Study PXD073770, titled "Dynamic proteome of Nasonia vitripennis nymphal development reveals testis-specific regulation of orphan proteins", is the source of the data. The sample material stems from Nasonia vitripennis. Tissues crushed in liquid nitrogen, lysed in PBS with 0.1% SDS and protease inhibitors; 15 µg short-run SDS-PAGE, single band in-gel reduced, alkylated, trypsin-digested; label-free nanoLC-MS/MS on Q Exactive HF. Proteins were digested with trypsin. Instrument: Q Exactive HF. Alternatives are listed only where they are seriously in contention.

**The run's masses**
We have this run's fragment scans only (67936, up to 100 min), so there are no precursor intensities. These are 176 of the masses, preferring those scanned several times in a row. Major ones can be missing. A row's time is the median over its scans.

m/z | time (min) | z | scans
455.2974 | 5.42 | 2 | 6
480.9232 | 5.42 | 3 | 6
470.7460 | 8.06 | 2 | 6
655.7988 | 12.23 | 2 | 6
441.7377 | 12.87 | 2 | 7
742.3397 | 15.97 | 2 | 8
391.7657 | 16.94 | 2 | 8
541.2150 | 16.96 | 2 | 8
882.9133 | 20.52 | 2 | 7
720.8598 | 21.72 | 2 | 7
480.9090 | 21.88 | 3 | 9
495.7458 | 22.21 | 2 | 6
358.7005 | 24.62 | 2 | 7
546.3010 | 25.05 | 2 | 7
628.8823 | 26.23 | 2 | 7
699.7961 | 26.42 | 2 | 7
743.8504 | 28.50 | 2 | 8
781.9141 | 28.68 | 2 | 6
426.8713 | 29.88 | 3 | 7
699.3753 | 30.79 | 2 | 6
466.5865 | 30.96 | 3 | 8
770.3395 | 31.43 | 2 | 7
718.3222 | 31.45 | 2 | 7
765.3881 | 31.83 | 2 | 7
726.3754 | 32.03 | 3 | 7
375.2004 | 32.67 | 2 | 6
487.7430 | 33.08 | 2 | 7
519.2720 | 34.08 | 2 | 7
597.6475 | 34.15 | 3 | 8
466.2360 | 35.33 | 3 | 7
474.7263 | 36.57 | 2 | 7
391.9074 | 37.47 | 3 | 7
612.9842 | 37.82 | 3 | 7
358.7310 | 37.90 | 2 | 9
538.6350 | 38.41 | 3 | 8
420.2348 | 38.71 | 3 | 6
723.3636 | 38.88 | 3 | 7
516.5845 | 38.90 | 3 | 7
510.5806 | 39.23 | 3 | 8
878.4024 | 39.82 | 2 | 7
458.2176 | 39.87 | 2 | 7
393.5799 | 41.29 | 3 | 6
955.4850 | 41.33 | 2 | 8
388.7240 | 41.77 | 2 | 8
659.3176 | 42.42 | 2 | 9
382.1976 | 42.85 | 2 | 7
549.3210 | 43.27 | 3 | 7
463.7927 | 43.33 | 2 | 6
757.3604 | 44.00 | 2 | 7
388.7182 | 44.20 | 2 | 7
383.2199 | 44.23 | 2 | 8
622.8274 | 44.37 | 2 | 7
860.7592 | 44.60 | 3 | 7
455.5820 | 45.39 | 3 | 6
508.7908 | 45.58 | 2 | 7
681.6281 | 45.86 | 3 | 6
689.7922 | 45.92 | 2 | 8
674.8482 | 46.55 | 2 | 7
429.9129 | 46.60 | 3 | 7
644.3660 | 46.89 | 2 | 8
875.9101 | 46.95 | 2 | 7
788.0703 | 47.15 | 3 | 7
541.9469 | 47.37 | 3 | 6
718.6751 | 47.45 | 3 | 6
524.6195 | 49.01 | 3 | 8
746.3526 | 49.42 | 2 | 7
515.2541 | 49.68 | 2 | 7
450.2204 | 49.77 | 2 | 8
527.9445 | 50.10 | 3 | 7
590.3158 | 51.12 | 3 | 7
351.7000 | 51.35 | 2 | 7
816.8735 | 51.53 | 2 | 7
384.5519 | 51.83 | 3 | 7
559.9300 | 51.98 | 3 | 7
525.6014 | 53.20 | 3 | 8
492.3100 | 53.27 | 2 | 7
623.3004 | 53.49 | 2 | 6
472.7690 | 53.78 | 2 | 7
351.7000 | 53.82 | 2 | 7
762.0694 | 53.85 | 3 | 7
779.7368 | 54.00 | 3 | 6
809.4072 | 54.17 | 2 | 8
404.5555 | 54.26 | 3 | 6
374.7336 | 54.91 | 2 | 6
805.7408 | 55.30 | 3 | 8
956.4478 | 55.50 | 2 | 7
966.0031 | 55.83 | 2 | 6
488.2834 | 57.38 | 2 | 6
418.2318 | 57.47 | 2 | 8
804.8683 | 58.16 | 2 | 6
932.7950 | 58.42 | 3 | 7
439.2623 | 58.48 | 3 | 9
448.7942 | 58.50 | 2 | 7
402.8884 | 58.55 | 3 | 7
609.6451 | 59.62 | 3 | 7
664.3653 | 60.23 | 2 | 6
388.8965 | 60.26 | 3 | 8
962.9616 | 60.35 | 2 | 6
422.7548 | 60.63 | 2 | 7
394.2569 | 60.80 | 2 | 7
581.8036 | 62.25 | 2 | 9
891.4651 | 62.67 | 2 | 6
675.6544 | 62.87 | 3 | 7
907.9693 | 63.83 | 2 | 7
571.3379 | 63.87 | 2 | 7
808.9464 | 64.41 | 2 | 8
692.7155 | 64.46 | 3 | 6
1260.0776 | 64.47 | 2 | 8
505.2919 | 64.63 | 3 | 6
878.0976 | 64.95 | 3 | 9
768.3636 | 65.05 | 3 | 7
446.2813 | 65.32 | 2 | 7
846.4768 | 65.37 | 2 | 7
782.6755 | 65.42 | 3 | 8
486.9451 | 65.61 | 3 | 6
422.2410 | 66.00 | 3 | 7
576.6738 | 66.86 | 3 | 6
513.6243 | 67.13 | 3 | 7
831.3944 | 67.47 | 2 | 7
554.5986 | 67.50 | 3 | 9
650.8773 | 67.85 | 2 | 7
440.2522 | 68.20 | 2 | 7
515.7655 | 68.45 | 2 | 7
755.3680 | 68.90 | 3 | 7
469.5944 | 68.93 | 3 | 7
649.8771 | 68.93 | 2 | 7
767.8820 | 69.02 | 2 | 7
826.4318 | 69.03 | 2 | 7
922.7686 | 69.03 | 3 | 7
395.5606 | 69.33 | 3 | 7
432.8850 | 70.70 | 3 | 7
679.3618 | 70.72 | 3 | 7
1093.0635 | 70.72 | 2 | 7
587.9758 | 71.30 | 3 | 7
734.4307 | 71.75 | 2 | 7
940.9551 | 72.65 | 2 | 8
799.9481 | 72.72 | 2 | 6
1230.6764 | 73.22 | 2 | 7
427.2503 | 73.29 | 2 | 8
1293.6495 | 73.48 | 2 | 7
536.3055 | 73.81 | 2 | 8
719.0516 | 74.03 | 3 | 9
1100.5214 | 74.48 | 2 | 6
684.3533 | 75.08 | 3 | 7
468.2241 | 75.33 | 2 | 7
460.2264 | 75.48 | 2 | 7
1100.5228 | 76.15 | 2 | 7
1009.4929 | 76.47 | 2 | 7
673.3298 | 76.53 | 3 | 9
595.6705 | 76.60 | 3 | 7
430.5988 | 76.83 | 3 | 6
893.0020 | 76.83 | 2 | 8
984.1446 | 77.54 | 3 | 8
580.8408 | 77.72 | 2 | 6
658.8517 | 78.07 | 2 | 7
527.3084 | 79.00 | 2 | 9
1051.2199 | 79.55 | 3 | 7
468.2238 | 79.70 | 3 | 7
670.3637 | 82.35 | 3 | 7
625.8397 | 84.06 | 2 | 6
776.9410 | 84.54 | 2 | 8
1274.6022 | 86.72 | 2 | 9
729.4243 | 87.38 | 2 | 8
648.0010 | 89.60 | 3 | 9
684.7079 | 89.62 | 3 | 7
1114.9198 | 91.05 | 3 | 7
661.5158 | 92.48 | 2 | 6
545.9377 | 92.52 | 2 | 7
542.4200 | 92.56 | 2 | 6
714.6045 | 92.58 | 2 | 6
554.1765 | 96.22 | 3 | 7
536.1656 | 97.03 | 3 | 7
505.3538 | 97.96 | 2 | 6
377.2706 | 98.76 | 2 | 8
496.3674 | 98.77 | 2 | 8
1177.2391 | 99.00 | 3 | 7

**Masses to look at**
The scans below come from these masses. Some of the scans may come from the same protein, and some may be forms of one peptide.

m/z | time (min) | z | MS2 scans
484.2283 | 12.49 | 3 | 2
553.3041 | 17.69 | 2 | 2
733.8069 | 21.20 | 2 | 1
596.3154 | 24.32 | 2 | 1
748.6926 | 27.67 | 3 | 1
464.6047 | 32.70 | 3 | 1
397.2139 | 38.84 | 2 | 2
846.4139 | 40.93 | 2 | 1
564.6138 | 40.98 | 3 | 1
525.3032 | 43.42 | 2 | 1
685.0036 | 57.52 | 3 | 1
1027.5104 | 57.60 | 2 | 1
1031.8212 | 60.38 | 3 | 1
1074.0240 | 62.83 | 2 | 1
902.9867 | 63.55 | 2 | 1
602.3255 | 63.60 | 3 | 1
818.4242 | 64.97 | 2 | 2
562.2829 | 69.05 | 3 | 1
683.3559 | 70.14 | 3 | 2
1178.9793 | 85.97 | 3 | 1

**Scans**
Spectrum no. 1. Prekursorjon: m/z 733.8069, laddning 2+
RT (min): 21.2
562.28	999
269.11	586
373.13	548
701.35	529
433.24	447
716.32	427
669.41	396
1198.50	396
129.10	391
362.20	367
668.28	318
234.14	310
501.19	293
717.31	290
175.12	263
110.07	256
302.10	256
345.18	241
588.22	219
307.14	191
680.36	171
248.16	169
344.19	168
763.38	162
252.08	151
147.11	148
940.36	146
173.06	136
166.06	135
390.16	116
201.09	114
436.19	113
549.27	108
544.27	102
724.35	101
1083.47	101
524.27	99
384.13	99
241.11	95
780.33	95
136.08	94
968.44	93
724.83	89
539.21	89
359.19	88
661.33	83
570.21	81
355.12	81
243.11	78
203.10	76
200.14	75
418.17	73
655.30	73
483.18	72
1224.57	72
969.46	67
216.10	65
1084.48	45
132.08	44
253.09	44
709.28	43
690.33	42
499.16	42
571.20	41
Suggested sequence: MHDDGSYHFETK
How sure: very strong
Close rivals: n/a
Explained peaks: [(147.11, "y1"), (248.16, "y2"), (524.27, "y4"), (661.33, "y5"), (968.44, "y8"), (1083.47, "y9"), (1198.50, "y10"), (668.28, "y11++"), (269.11, "b2"), (384.13, "b3"), (499.16, "b4"), (129.10, "y1-H2O"), (359.19, "y3-H2O"), (241.11, "a2"), (110.07, "imm(H)"), (136.08, "imm(Y)")]

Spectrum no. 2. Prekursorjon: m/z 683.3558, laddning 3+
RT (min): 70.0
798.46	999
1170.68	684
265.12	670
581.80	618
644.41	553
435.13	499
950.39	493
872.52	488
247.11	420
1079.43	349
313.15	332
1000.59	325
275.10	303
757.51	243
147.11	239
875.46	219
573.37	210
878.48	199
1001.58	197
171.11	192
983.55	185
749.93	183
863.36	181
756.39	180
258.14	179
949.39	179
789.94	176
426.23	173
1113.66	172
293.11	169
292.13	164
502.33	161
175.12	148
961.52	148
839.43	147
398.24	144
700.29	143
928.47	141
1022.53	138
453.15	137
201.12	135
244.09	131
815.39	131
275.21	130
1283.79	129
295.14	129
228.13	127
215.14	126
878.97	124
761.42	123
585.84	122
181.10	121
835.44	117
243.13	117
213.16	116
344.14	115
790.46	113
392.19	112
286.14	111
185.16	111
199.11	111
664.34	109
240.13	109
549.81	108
Suggested sequence: EYC(+57.02)PTNLGLQDIAANLKK
How sure: very strong
Close rivals: n/a
Explained peaks: [(147.11, "y1"), (275.21, "y2"), (502.33, "y4"), (573.37, "y5"), (644.41, "y6"), (872.52, "y8"), (1113.66, "y10"), (1170.68, "y11"), (585.84, "y11++"), (749.93, "y14++"), (798.46, "y15++"), (878.48, "y16++"), (293.11, "b2"), (453.15, "b3"), (983.55, "y9-NH3"), (789.94, "y15-NH3++"), (275.10, "b2-H2O"), (435.13, "b3-H2O"), (265.12, "a2"), (171.11, "internal-LG"), (181.10, "internal-PT-H2O"), (199.11, "internal-PT"), (228.13, "internal-NL"), (244.09, "internal-QD"), (295.14, "internal-PTN-H2O"), (313.15, "internal-PTN"), (398.24, "internal-NLGL"), (426.23, "internal-PTNL")]

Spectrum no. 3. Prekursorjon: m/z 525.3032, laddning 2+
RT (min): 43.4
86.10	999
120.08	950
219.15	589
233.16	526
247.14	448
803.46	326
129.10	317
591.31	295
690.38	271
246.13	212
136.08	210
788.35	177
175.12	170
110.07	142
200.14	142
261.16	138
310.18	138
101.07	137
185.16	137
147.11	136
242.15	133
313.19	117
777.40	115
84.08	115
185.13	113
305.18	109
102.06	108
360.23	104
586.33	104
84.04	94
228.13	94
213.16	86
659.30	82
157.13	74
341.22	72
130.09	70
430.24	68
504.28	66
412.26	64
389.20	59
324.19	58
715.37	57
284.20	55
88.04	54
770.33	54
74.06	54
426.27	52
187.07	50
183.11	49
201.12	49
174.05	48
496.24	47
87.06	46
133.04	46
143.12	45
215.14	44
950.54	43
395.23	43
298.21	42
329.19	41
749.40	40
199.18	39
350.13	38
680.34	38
Suggested sequence: VFLVSAQTGK
How sure: very strong
Close rivals: n/a
Explained peaks: [(147.11, "y1"), (305.18, "y3"), (504.28, "y5"), (591.31, "y6"), (690.38, "y7"), (803.46, "y8"), (247.14, "b2"), (360.23, "b3"), (129.10, "y1-H2O"), (130.09, "y1-NH3"), (219.15, "a2"), (185.16, "internal-LV-CO"), (213.16, "internal-LV"), (233.16, "internal-FL-CO"), (261.16, "internal-FL"), (74.06, "imm(T)"), (84.04, "imm(Q-NH3)"), (84.08, "imm(K-NH3)"), (86.10, "imm(L/I)"), (101.07, "imm(Q)"), (120.08, "imm(F)")]

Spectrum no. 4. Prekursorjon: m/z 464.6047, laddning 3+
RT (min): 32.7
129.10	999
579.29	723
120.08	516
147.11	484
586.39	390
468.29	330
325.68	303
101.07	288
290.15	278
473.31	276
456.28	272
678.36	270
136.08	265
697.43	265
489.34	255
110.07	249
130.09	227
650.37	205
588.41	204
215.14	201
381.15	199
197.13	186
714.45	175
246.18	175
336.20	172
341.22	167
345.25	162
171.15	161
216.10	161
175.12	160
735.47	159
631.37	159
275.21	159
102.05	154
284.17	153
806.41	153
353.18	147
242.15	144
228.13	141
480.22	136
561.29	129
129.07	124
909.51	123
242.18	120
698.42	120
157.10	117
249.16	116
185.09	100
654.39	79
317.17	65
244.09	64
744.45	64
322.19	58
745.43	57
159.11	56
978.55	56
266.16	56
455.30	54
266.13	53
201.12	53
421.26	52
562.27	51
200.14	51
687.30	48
Suggested sequence: VVHQDVQIQVVK
How sure: very strong
Close rivals: n/a
Explained peaks: [(147.11, "y1"), (246.18, "y2"), (345.25, "y3"), (473.31, "y4"), (586.39, "y5"), (714.45, "y6"), (336.20, "b3"), (579.29, "b5"), (290.15, "b5++"), (678.36, "b6"), (806.41, "b7"), (129.10, "y1-H2O"), (130.09, "y1-NH3"), (455.30, "y4-H2O"), (456.28, "y4-NH3"), (697.43, "y6-NH3"), (562.27, "b5-NH3"), (171.15, "a2"), (341.22, "internal-VQI"), (381.15, "internal-HQD"), (480.22, "internal-VHQD"), (101.07, "imm(Q)"), (110.07, "imm(H)")]

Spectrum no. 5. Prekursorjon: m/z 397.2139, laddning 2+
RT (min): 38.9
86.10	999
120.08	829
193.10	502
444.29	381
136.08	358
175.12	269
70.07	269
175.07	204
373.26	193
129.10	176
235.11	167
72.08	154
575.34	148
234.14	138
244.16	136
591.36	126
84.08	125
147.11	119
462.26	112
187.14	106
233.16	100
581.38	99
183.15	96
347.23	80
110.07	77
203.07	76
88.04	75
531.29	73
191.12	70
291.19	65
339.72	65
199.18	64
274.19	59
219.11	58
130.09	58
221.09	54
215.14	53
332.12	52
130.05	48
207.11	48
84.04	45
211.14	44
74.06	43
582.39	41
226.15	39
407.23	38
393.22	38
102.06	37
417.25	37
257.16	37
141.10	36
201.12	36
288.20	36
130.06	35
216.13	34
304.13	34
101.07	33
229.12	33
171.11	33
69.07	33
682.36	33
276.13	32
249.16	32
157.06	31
Suggested sequence: DSFAVVR
How sure: strong
Close rivals: n/a
Explained peaks: [(175.12, "y1"), (274.19, "y2"), (373.26, "y3"), (444.29, "y4"), (591.36, "y5"), (203.07, "b2"), (257.16, "y2-NH3"), (332.12, "b3-H2O"), (88.04, "a1"), (175.07, "a2"), (417.25, "internal-FAVV"), (72.08, "imm(V)"), (120.08, "imm(F)")]

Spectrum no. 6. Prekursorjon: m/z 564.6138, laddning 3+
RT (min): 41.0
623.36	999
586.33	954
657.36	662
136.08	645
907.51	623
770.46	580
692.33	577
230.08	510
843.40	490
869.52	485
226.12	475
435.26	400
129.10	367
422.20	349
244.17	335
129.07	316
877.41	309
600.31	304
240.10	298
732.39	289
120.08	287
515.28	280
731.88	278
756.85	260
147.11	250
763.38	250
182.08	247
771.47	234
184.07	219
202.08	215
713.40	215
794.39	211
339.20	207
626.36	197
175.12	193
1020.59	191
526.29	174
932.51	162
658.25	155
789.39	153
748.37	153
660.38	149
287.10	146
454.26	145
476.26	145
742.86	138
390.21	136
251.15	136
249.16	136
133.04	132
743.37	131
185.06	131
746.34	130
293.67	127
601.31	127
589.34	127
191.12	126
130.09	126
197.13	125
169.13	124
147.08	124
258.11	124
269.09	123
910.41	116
Suggested sequence: NDGC(+57.02)PQIHLAPVASGR
How sure: very strong
Close rivals: n/a
Explained peaks: [(175.12, "y1"), (390.21, "y4"), (586.33, "y6"), (293.67, "y6++"), (657.36, "y7"), (770.46, "y8"), (907.51, "y9"), (454.26, "y9++"), (1020.59, "y10"), (623.36, "y12++"), (731.88, "y14++"), (789.39, "y15++"), (230.08, "b2"), (287.10, "b3"), (269.09, "b3-H2O"), (202.08, "a2"), (339.20, "internal-PQI"), (476.26, "internal-PQIH"), (589.34, "internal-PQIHL"), (660.38, "internal-PQIHLA"), (133.04, "imm(C(cam))"), (732.39, "y14++ M+1")]

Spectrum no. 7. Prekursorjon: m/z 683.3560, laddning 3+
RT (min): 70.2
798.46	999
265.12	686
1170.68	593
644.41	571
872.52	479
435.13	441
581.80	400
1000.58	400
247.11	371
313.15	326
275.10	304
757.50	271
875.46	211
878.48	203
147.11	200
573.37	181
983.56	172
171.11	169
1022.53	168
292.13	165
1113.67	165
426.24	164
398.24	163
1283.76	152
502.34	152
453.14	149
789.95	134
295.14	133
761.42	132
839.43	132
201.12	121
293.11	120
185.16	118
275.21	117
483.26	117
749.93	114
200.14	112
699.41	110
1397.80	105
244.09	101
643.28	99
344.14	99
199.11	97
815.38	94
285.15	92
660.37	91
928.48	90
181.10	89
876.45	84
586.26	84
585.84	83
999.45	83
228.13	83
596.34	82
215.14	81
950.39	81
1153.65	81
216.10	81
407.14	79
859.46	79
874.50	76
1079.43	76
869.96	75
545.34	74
The same precursor as scan 2 and at about the same time. Recurring here: that scan's y6, y8, y10, y11, y11++, y14++, y15++ and y16++.
Suggested sequence: EYC(+57.02)PTNLGLQDIAANLKK
How sure: very strong
Close rivals: n/a
Explained peaks: [(147.11, "y1"), (275.21, "y2"), (502.34, "y4"), (573.37, "y5"), (644.41, "y6"), (757.50, "y7"), (872.52, "y8"), (1000.58, "y9"), (1113.67, "y10"), (1170.68, "y11"), (585.84, "y11++"), (1283.76, "y12"), (1397.80, "y13"), (699.41, "y13++"), (749.93, "y14++"), (798.46, "y15++"), (878.48, "y16++"), (293.11, "b2"), (453.14, "b3"), (983.56, "y9-NH3"), (1153.65, "y11-NH3"), (789.95, "y15-NH3++"), (869.96, "y16-NH3++"), (275.10, "b2-H2O"), (435.13, "b3-H2O"), (265.12, "a2"), (171.11, "internal-LG"), (181.10, "internal-PT-H2O"), (199.11, "internal-PT"), (200.14, "internal-NL-CO"), (216.10, "internal-TN"), (228.13, "internal-NL"), (244.09, "internal-QD"), (285.15, "internal-NLG"), (295.14, "internal-PTN-H2O"), (313.15, "internal-PTN"), (398.24, "internal-NLGL"), (426.24, "internal-PTNL"), (483.26, "internal-PTNLG"), (596.34, "internal-PTNLGL")]

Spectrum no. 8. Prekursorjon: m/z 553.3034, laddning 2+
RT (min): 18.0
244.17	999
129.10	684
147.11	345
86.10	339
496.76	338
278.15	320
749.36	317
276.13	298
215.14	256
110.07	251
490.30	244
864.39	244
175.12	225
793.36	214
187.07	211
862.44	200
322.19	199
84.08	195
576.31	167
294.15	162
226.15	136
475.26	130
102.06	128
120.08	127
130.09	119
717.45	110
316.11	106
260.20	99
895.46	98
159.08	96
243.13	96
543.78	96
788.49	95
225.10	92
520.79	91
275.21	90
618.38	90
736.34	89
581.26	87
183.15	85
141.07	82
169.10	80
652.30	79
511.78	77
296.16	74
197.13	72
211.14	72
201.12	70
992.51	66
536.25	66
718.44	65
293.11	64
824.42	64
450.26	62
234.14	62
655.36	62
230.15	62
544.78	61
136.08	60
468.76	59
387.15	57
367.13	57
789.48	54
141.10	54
Suggested sequence: IPATINHDPK
How sure: very strong
Close rivals: n/a
Explained peaks: [(147.11, "y1"), (244.17, "y2"), (824.42, "y7"), (895.46, "y8"), (992.51, "y9"), (496.76, "y9++"), (211.14, "b2"), (862.44, "b8"), (129.10, "y1-H2O"), (130.09, "y1-NH3"), (226.15, "y2-H2O"), (183.15, "a2"), (367.13, "internal-NHD"), (84.08, "imm(K-NH3)"), (86.10, "imm(L/I)"), (110.07, "imm(H)")]
Further peaks fit a co-eluting peptide: ELAGC(+57.02)TGATAR [z=2] - y1 175.12, b2 243.13, y5 475.26, y6 576.31, y7 736.34, y8 793.36, y9 864.39

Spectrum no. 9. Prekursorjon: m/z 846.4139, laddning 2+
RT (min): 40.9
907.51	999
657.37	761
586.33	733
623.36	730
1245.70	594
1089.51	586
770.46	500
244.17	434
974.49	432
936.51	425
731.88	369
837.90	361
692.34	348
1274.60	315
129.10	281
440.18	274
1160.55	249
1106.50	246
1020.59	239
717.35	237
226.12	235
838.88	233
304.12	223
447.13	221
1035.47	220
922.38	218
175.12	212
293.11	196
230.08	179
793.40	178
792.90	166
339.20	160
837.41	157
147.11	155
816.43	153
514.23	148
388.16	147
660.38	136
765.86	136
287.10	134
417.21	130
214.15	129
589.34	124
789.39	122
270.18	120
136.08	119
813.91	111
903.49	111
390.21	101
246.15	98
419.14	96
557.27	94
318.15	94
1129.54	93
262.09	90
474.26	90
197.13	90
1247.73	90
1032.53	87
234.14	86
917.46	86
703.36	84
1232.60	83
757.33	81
The same neutral mass as scan 6, in a different charge state and at about the same time. Shared peaks include scan 6's y6, y7, y8, y9, y10, y12++, y14++ and y15++.
Suggested sequence: NDGC(+57.02)PQIHLAPVASGR
How sure: very strong
Close rivals: n/a
Explained peaks: [(175.12, "y1"), (390.21, "y4"), (586.33, "y6"), (657.37, "y7"), (770.46, "y8"), (907.51, "y9"), (1020.59, "y10"), (1245.70, "y12"), (623.36, "y12++"), (731.88, "y14++"), (789.39, "y15++"), (230.08, "b2"), (287.10, "b3"), (447.13, "b4"), (922.38, "b8"), (1035.47, "b9"), (1106.50, "b10"), (419.14, "a4"), (837.41, "parent-H2O++"), (837.90, "parent-NH3++"), (197.13, "internal-PV"), (226.12, "internal-PQ"), (339.20, "internal-PQI"), (589.34, "internal-PQIHL"), (660.38, "internal-PQIHLA")]
Further peaks fit a co-eluting peptide: VGIM(+15.99)NADGTVNEEVAR [z=2] - y2 246.15, b3 270.18, b4 417.21, y4 474.26, y6 717.35, y8 917.46, y9 974.49, y10 1089.51, y11 1160.55, y12 1274.60

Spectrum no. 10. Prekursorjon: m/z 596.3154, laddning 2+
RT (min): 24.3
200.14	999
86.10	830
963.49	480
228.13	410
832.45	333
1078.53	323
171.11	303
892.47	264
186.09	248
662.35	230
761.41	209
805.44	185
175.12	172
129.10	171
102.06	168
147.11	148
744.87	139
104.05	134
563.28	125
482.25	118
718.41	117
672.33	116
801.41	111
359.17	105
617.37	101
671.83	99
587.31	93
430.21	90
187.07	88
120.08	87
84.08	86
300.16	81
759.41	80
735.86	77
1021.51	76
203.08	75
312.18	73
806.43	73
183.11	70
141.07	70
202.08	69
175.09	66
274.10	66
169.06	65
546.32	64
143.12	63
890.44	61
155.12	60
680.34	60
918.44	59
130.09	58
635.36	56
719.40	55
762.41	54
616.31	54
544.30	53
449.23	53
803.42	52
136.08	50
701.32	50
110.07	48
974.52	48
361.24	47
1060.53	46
Suggested sequence: IGESSTANATLK
How sure: very strong
Close rivals: n/a
Explained peaks: [(147.11, "y1"), (361.24, "y3"), (546.32, "y5"), (617.37, "y6"), (718.41, "y7"), (805.44, "y8"), (892.47, "y9"), (1021.51, "y10"), (1078.53, "y11"), (171.11, "b2"), (300.16, "b3"), (129.10, "y1-H2O"), (130.09, "y1-NH3"), (1060.53, "y11-H2O"), (143.12, "a2"), (587.31, "parent-H2O++"), (274.10, "internal-GES"), (84.08, "imm(K-NH3)"), (86.10, "imm(L/I)"), (102.06, "imm(E)")]
Further peaks fit a co-eluting peptide: NIMAVVNHHR [z=2] - y1 175.12, b2 228.13, y2 312.18, b3 359.17, b4 430.21, y3 449.23, y4 563.28, y5 662.35, y6 761.41, y7 832.45, y8 963.49

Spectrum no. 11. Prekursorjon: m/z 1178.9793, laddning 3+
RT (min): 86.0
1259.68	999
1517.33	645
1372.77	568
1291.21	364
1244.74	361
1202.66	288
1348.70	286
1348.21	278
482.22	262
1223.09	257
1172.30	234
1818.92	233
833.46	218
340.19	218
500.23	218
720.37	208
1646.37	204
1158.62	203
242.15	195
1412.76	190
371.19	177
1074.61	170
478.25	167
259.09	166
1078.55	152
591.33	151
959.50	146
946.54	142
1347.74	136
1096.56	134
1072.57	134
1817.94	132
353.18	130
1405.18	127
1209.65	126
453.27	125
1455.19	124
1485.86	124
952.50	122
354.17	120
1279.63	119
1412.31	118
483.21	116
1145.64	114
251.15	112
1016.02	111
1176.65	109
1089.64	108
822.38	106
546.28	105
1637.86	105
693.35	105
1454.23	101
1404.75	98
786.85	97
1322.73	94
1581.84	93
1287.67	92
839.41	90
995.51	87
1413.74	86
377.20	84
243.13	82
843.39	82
Suggested sequence: QIEEPIELPVRPLSTDETILGGAQIIELTTEK with an M+2 precursor
How sure: very strong
Close rivals: n/a
Explained peaks: [(377.20, "y3"), (478.25, "y4"), (591.33, "y5"), (720.37, "y6"), (833.46, "y7"), (946.54, "y8"), (1074.61, "y9"), (1145.64, "y10"), (1202.66, "y11"), (1259.68, "y12"), (1372.77, "y13"), (1485.86, "y14"), (1291.21, "y24++"), (1347.74, "y25++"), (1517.33, "y28++"), (1581.84, "y29++"), (1646.37, "y30++"), (242.15, "b2"), (371.19, "b3"), (500.23, "b4"), (839.41, "b7"), (952.50, "b8"), (1817.94, "b16"), (1637.86, "y30-NH3++"), (353.18, "b3-H2O"), (354.17, "b3-NH3"), (482.22, "b4-H2O"), (483.21, "b4-NH3"), (693.35, "b6-NH3"), (822.38, "b7-NH3"), (1016.02, "b18-NH3++"), (1172.30, "parent-H2O+++"), (243.13, "internal-IE"), (259.09, "internal-EE"), (340.19, "internal-EPI"), (453.27, "internal-PIEL")]

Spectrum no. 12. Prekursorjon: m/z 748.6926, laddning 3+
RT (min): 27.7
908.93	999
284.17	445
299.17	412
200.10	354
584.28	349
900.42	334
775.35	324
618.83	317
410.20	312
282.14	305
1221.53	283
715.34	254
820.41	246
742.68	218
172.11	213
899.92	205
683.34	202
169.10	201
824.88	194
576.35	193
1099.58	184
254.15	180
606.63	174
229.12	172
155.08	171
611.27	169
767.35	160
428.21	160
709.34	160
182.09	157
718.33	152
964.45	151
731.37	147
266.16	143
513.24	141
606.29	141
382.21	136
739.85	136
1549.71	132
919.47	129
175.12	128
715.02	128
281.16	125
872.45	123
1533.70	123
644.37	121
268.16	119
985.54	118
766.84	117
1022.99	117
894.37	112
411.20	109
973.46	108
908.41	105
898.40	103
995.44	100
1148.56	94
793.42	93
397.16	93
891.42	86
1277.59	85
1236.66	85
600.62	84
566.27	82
Suggested sequence: QAVEPAVNGTENDVHVAGGDHK
How sure: very strong
Close rivals: n/a
Explained peaks: [(284.17, "y2"), (513.24, "y5"), (584.28, "y6"), (683.34, "y7"), (820.41, "y8"), (919.47, "y9"), (1148.56, "y11"), (1277.59, "y12"), (718.33, "y14++"), (1549.71, "y15"), (775.35, "y15++"), (824.88, "y16++"), (908.93, "y18++"), (973.46, "y19++"), (1022.99, "y20++"), (200.10, "b2"), (299.17, "b3"), (428.21, "b4"), (266.16, "y2-H2O"), (566.27, "y6-H2O"), (766.84, "y15-NH3++"), (899.92, "y18-H2O++"), (900.42, "y18-NH3++"), (964.45, "y19-H2O++"), (182.09, "b2-H2O"), (281.16, "b3-H2O"), (282.14, "b3-NH3"), (410.20, "b4-H2O"), (172.11, "a2"), (742.68, "parent-H2O+++"), (169.10, "internal-PA"), (229.12, "internal-VE"), (268.16, "internal-PAV"), (382.21, "internal-PAVN")]

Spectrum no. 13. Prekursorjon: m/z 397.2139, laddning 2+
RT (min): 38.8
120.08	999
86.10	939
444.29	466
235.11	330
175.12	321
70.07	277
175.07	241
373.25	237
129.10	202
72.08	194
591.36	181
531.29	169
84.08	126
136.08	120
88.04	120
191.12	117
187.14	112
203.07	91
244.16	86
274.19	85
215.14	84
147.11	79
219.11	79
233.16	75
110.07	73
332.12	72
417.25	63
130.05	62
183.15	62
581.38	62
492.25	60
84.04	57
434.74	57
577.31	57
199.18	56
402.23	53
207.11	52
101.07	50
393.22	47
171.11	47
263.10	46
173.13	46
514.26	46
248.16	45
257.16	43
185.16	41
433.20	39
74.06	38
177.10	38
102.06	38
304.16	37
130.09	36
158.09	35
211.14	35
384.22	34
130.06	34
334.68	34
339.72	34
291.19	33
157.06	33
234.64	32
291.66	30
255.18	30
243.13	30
Same precursor as scan 5 and at about the same time. The peaks in common include that scan's b2, y1, y2, y3, y4 and y5.
Suggested sequence: DSFAVVR
How sure: very strong
Close rivals: n/a
Explained peaks: [(175.12, "y1"), (274.19, "y2"), (373.25, "y3"), (444.29, "y4"), (591.36, "y5"), (203.07, "b2"), (158.09, "y1-NH3"), (257.16, "y2-NH3"), (332.12, "b3-H2O"), (88.04, "a1"), (175.07, "a2"), (171.11, "internal-AV"), (191.12, "internal-FA-CO"), (207.11, "internal-SF-CO"), (219.11, "internal-FA"), (235.11, "internal-SF"), (417.25, "internal-FAVV"), (72.08, "imm(V)"), (120.08, "imm(F)")]

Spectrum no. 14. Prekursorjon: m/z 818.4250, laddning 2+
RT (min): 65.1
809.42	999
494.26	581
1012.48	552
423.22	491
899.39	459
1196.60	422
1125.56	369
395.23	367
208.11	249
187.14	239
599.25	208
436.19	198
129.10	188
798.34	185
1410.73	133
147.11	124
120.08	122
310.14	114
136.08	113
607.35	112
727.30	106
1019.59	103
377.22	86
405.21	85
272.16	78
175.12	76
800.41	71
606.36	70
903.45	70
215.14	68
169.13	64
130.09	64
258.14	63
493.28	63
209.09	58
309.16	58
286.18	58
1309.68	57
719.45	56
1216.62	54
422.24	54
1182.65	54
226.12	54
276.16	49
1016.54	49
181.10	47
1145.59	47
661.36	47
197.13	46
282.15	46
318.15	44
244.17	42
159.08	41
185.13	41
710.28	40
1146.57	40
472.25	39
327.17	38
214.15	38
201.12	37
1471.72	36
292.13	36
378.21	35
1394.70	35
Suggested sequence: QPTIAIITAQYC(+57.02)EK
How sure: very strong
Close rivals: n/a
Explained peaks: [(147.11, "y1"), (276.16, "y2"), (436.19, "y3"), (599.25, "y4"), (727.30, "y5"), (798.34, "y6"), (899.39, "y7"), (1012.48, "y8"), (1125.56, "y9"), (1196.60, "y10"), (1309.68, "y11"), (1410.73, "y12"), (226.12, "b2"), (327.17, "b3"), (129.10, "y1-H2O"), (130.09, "y1-NH3"), (258.14, "y2-H2O"), (710.28, "y5-NH3"), (208.11, "b2-H2O"), (209.09, "b2-NH3"), (309.16, "b3-H2O"), (310.14, "b3-NH3"), (422.24, "b4-H2O"), (423.22, "b4-NH3"), (493.28, "b5-H2O"), (494.26, "b5-NH3"), (606.36, "b6-H2O"), (607.35, "b6-NH3"), (719.45, "b7-H2O"), (1019.59, "b10-H2O"), (1182.65, "b11-H2O"), (1471.72, "b13-H2O"), (809.42, "parent-H2O++"), (185.13, "internal-IA"), (187.14, "internal-TI-CO"), (197.13, "internal-TI-H2O"), (215.14, "internal-TI"), (286.18, "internal-TIA"), (292.13, "internal-QY"), (136.08, "imm(Y)")]
Further peaks fit a co-eluting peptide: SALFAEINQGENITK [z=2] - b2 159.08, b3 272.16, y8 903.45, y9 1016.54, y11 1216.62

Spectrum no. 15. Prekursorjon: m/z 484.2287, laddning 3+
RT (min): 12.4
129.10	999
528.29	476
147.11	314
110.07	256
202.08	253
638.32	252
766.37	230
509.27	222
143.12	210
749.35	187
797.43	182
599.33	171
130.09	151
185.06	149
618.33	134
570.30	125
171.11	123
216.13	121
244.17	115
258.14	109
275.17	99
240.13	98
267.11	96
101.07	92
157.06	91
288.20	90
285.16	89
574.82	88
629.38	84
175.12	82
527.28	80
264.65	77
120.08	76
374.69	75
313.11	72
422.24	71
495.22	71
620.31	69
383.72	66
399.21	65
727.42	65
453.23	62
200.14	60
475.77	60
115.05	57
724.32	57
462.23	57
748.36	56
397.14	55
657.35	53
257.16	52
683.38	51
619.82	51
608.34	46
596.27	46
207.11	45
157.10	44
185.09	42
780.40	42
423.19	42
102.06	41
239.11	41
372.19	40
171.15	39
Suggested sequence: not identified

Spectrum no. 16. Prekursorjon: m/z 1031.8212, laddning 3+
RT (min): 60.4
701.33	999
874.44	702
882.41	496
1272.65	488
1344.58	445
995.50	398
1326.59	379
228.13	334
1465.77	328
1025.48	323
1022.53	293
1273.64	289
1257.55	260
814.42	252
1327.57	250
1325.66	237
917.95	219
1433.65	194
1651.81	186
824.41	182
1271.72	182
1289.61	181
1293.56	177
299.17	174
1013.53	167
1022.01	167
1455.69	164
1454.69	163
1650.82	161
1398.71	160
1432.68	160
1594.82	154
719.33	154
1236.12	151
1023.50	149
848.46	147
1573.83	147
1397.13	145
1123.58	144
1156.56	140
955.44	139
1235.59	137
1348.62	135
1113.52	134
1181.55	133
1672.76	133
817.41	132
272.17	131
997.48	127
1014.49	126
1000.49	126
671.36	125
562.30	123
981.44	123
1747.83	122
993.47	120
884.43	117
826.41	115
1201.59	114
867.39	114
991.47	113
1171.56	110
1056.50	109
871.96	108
Suggested sequence: NLASQSEHNFESPPVESDKLYMNIGER with an M+2 precursor
How sure: very strong
Close rivals: n/a
Explained peaks: [(882.41, "y7"), (995.50, "y8"), (1123.58, "y9"), (562.30, "y9++"), (1325.66, "y11"), (1454.69, "y12"), (1650.82, "y14"), (1747.83, "y15"), (874.44, "y15++"), (917.95, "y16++"), (1181.55, "y20++"), (1289.61, "y22++"), (1397.13, "y24++"), (1432.68, "y25++"), (955.44, "y25+++"), (228.13, "b2"), (299.17, "b3"), (867.39, "b8"), (981.44, "b9"), (1257.55, "b11"), (1344.58, "b12"), (701.33, "y6-H2O"), (719.33, "y12-NH3++"), (1326.59, "b12-H2O"), (1327.57, "b12-NH3"), (1025.48, "parent-NH3+++"), (1455.69, "y12 M+1")]

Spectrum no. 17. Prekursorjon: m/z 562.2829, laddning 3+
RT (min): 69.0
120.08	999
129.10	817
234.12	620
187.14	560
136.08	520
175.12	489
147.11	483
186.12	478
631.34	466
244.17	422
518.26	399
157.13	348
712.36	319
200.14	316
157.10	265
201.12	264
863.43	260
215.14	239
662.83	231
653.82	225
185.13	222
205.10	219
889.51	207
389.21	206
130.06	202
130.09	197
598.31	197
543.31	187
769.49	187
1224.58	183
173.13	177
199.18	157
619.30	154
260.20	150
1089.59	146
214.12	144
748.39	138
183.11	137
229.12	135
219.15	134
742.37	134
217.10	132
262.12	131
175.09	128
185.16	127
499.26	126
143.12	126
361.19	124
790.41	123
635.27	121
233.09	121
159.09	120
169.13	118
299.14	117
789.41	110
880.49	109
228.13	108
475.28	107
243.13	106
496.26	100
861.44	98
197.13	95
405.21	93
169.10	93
Suggested sequence: NFVEGFKDSWTNLK
How sure: very strong
Close rivals: n/a
Explained peaks: [(147.11, "y1"), (260.20, "y2"), (475.28, "y4"), (748.39, "y6"), (863.43, "y7"), (496.26, "y8++"), (598.31, "y10++"), (662.83, "y11++"), (712.36, "y12++"), (262.12, "b2"), (129.10, "y1-H2O"), (130.09, "y1-NH3"), (653.82, "y11-H2O++"), (234.12, "a2"), (120.08, "imm(F)"), (159.09, "imm(W)")]

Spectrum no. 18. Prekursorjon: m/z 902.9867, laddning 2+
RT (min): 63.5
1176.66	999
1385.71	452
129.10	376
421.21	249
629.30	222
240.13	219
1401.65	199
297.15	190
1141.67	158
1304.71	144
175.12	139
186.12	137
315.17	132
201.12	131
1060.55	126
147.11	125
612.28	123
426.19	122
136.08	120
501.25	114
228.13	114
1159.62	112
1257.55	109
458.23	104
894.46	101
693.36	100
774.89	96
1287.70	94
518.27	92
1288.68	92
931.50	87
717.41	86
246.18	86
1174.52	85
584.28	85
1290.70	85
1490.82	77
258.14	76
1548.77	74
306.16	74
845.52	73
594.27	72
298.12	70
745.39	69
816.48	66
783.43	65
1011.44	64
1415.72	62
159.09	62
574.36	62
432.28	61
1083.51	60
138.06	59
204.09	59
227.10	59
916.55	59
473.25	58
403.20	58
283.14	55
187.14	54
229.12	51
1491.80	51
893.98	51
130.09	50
Suggested sequence: GKEWQPYASLAAASVVK
How sure: very strong
Close rivals: n/a
Explained peaks: [(147.11, "y1"), (246.18, "y2"), (432.28, "y4"), (574.36, "y6"), (845.52, "y9"), (916.55, "y10"), (1176.66, "y12"), (1304.71, "y13"), (1490.82, "y14"), (186.12, "b2"), (315.17, "b3"), (501.25, "b4"), (629.30, "b5"), (129.10, "y1-H2O"), (130.09, "y1-NH3"), (1159.62, "y12-NH3"), (1287.70, "y13-NH3"), (297.15, "b3-H2O"), (612.28, "b5-NH3"), (473.25, "a4"), (893.98, "parent-H2O++"), (894.46, "parent-NH3++"), (201.12, "internal-SL"), (240.13, "internal-KE-H2O"), (258.14, "internal-KE"), (136.08, "imm(Y)"), (159.09, "imm(W)")]

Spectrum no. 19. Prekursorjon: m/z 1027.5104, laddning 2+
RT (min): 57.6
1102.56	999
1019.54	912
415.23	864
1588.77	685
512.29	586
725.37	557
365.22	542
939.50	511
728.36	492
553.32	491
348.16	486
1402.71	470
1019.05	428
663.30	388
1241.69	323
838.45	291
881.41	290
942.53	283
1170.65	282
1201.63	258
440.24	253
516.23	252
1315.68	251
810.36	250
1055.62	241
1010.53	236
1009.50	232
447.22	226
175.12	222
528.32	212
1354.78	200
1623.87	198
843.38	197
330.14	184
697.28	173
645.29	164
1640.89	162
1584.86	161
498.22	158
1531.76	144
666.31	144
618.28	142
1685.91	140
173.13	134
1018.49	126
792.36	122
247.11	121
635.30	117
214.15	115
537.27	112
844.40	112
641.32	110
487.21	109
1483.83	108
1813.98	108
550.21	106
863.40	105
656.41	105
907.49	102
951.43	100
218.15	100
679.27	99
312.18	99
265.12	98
Suggested sequence: YTTVGESNVYTLGDIGAHR with an M+1 precursor
How sure: very strong
Close rivals: n/a
Explained peaks: [(175.12, "y1"), (312.18, "y2"), (440.24, "y4"), (553.32, "y5"), (725.37, "y7"), (838.45, "y8"), (939.50, "y9"), (1102.56, "y10"), (1201.63, "y11"), (1315.68, "y12"), (1402.71, "y13"), (1531.76, "y14"), (1588.77, "y15"), (265.12, "b2"), (247.11, "b2-H2O"), (348.16, "b3-H2O"), (447.22, "b4-H2O"), (1018.49, "parent-NH3++")]

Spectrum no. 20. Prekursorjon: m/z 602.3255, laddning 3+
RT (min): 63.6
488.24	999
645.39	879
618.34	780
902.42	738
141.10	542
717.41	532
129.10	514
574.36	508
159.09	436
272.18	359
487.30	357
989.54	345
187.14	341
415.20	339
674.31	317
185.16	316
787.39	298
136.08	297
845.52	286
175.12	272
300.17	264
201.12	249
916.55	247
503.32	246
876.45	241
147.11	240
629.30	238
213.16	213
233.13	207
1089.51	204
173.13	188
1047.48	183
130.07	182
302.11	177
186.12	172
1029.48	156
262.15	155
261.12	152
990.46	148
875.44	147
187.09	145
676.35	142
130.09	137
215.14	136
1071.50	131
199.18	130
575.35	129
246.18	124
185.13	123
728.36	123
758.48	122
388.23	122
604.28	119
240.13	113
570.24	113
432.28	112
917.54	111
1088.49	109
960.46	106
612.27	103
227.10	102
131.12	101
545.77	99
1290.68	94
Same neutral mass as scan 18, in a different charge state and at about the same time. Recurring here: that scan's b2, b5, y1, y2, y4, y6, y9 and y10.
Suggested sequence: GKEWQPYASLAAASVVK
How sure: very strong
Close rivals: n/a
Explained peaks: [(147.11, "y1"), (246.18, "y2"), (173.13, "y3++"), (432.28, "y4"), (503.32, "y5"), (574.36, "y6"), (645.39, "y7"), (758.48, "y8"), (845.52, "y9"), (916.55, "y10"), (186.12, "b2"), (629.30, "b5"), (960.46, "b8"), (1047.48, "b9"), (129.10, "y1-H2O"), (130.09, "y1-NH3"), (612.27, "b5-NH3"), (1029.48, "b9-H2O"), (136.08, "imm(Y)"), (159.09, "imm(W)")]
Further peaks fit a co-eluting peptide: EKYPEVEDVVMVNVR [z=3] - y1 175.12, y3 388.23, y4 487.30, y5 618.34, y6 717.41, b9 1089.51

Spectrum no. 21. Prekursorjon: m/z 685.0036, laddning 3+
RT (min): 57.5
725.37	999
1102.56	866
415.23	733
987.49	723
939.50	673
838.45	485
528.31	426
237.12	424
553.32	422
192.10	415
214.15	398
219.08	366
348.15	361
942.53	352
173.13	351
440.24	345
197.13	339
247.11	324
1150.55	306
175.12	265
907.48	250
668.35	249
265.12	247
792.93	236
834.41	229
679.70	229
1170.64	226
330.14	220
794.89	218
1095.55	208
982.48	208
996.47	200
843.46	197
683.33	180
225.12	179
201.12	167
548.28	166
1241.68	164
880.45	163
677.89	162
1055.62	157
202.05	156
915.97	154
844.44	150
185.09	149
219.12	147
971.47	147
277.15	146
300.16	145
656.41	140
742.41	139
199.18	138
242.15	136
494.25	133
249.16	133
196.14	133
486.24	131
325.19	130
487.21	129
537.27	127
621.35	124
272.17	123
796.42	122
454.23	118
Suggested sequence: YTTVGESNVYTLGDIGAHR
How sure: very strong
Close rivals: n/a
Explained peaks: [(175.12, "y1"), (440.24, "y4"), (553.32, "y5"), (668.35, "y6"), (725.37, "y7"), (838.45, "y8"), (939.50, "y9"), (1102.56, "y10"), (794.89, "y15++"), (265.12, "b2"), (247.11, "b2-H2O"), (348.15, "b3-H2O"), (237.12, "a2")]
Further peaks fit a co-eluting peptide: QLGATTELADLGTQKLPNGK [z=3] - b2 242.15, y4 415.23, y5 528.31, y6 656.41, y9 942.53, y10 1055.62, y11 1170.64, y12 1241.68

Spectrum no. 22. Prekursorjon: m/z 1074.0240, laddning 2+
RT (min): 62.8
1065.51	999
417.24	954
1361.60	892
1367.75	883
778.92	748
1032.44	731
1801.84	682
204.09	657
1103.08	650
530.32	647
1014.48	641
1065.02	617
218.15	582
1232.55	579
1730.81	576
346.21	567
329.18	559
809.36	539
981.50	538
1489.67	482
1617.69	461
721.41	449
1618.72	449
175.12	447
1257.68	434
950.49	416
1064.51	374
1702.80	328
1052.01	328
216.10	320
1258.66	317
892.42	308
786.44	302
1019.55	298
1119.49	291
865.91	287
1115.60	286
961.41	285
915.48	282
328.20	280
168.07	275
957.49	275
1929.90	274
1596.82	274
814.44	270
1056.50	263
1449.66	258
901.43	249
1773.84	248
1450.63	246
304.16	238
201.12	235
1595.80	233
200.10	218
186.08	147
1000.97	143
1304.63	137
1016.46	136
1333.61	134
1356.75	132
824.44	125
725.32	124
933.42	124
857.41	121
Suggested sequence: TNMEDDRVASLEQQLAQAK
How sure: very strong
Close rivals: n/a
Explained peaks: [(218.15, "y2"), (346.21, "y3"), (417.24, "y4"), (530.32, "y5"), (786.44, "y7"), (915.48, "y8"), (1115.60, "y10"), (721.41, "y13++"), (778.92, "y14++"), (216.10, "b2"), (961.41, "b8"), (1032.44, "b9"), (1119.49, "b10"), (1232.55, "b11"), (1361.60, "b12"), (1489.67, "b13"), (1617.69, "b14"), (809.36, "b14++"), (1730.81, "b15"), (865.91, "b15++"), (1801.84, "b16"), (901.43, "b16++"), (1929.90, "b17"), (1000.97, "b18++"), (201.12, "y2-NH3"), (328.20, "y3-H2O"), (329.18, "y3-NH3"), (957.49, "y17-H2O++"), (1014.48, "y18-H2O++"), (892.42, "b16-H2O++"), (1333.61, "a12"), (1702.80, "a15"), (1773.84, "a16"), (1065.02, "parent-H2O++"), (1065.51, "parent-NH3++"), (200.10, "internal-AQ")]

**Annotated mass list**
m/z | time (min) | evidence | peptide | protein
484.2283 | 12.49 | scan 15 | unlabelled | -
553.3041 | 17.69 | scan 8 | IPATINHDPK | Membrane insertase YidC/Oxa/ALB C-terminal domain-containing protein (A0A7M7HBJ3)
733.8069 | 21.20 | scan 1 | MHDDGSYHFETK | Winged helix-turn-helix domain-containing protein (A0A7M7IMC3)
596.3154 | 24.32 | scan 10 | IGESSTANATLK | Membrane insertase YidC/Oxa/ALB C-terminal domain-containing protein (A0A7M7HBJ3)
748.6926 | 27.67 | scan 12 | QAVEPAVNGTENDVHVAGGDHK | Winged helix-turn-helix domain-containing protein (A0A7M7IMC3)
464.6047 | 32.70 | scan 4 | VVHQDVQIQVVK | Winged helix-turn-helix domain-containing protein (A0A7M7IMC3)
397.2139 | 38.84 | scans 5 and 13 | DSFAVVR | Winged helix-turn-helix domain-containing protein (A0A7M7IMC3)
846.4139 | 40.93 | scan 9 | NDGC(+57.02)PQIHLAPVASGR | Winged helix-turn-helix domain-containing protein (A0A7M7IMC3)
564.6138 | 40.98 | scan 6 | NDGC(+57.02)PQIHLAPVASGR | Winged helix-turn-helix domain-containing protein (A0A7M7IMC3)
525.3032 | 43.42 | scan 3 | VFLVSAQTGK | Winged helix-turn-helix domain-containing protein (A0A7M7IMC3)
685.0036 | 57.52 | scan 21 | YTTVGESNVYTLGDIGAHR | Winged helix-turn-helix domain-containing protein (A0A7M7IMC3)
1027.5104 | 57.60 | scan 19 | YTTVGESNVYTLGDIGAHR with an M+1 precursor | Winged helix-turn-helix domain-containing protein (A0A7M7IMC3)
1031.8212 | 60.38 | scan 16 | NLASQSEHNFESPPVESDKLYMNIGER with an M+2 precursor | Winged helix-turn-helix domain-containing protein (A0A7M7IMC3)
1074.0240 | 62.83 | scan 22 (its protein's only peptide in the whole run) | TNMEDDRVASLEQQLAQAK | Tropomyosin (A0A7M7QYG9) (rests on one peptide)
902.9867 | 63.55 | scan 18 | GKEWQPYASLAAASVVK | Winged helix-turn-helix domain-containing protein (A0A7M7IMC3)
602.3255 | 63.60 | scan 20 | GKEWQPYASLAAASVVK | Winged helix-turn-helix domain-containing protein (A0A7M7IMC3)
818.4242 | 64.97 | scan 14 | QPTIAIITAQYC(+57.02)EK | Winged helix-turn-helix domain-containing protein (A0A7M7IMC3)
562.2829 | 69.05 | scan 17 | NFVEGFKDSWTNLK | Membrane insertase YidC/Oxa/ALB C-terminal domain-containing protein (A0A7M7HBJ3)
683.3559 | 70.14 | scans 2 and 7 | EYC(+57.02)PTNLGLQDIAANLKK | Winged helix-turn-helix domain-containing protein (A0A7M7IMC3)
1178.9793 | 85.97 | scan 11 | QIEEPIELPVRPLSTDETILGGAQIIELTTEK with an M+2 precursor | Winged helix-turn-helix domain-containing protein (A0A7M7IMC3)

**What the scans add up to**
- Scans 1, 2, 3, 4, 5, 6, 7, 9, 11, 12, 13, 14, 16, 18, 19, 20 and 21: 12 peptides of Winged helix-turn-helix domain-containing protein (A0A7M7IMC3). These scans cover residues 26-47, 73-82, 151-182, 235-246, 256-269, 285-303, 385-414, 436-462, 482-497, 535-541 and 552-568 of its 582 residues.
- Scans 8, 10 and 17: 3 peptides of Membrane insertase YidC/Oxa/ALB C-terminal domain-containing protein (100117732, A0A7M7HBJ3). These scans cover residues 64-75, 358-367 and 375-388 of its 436 residues.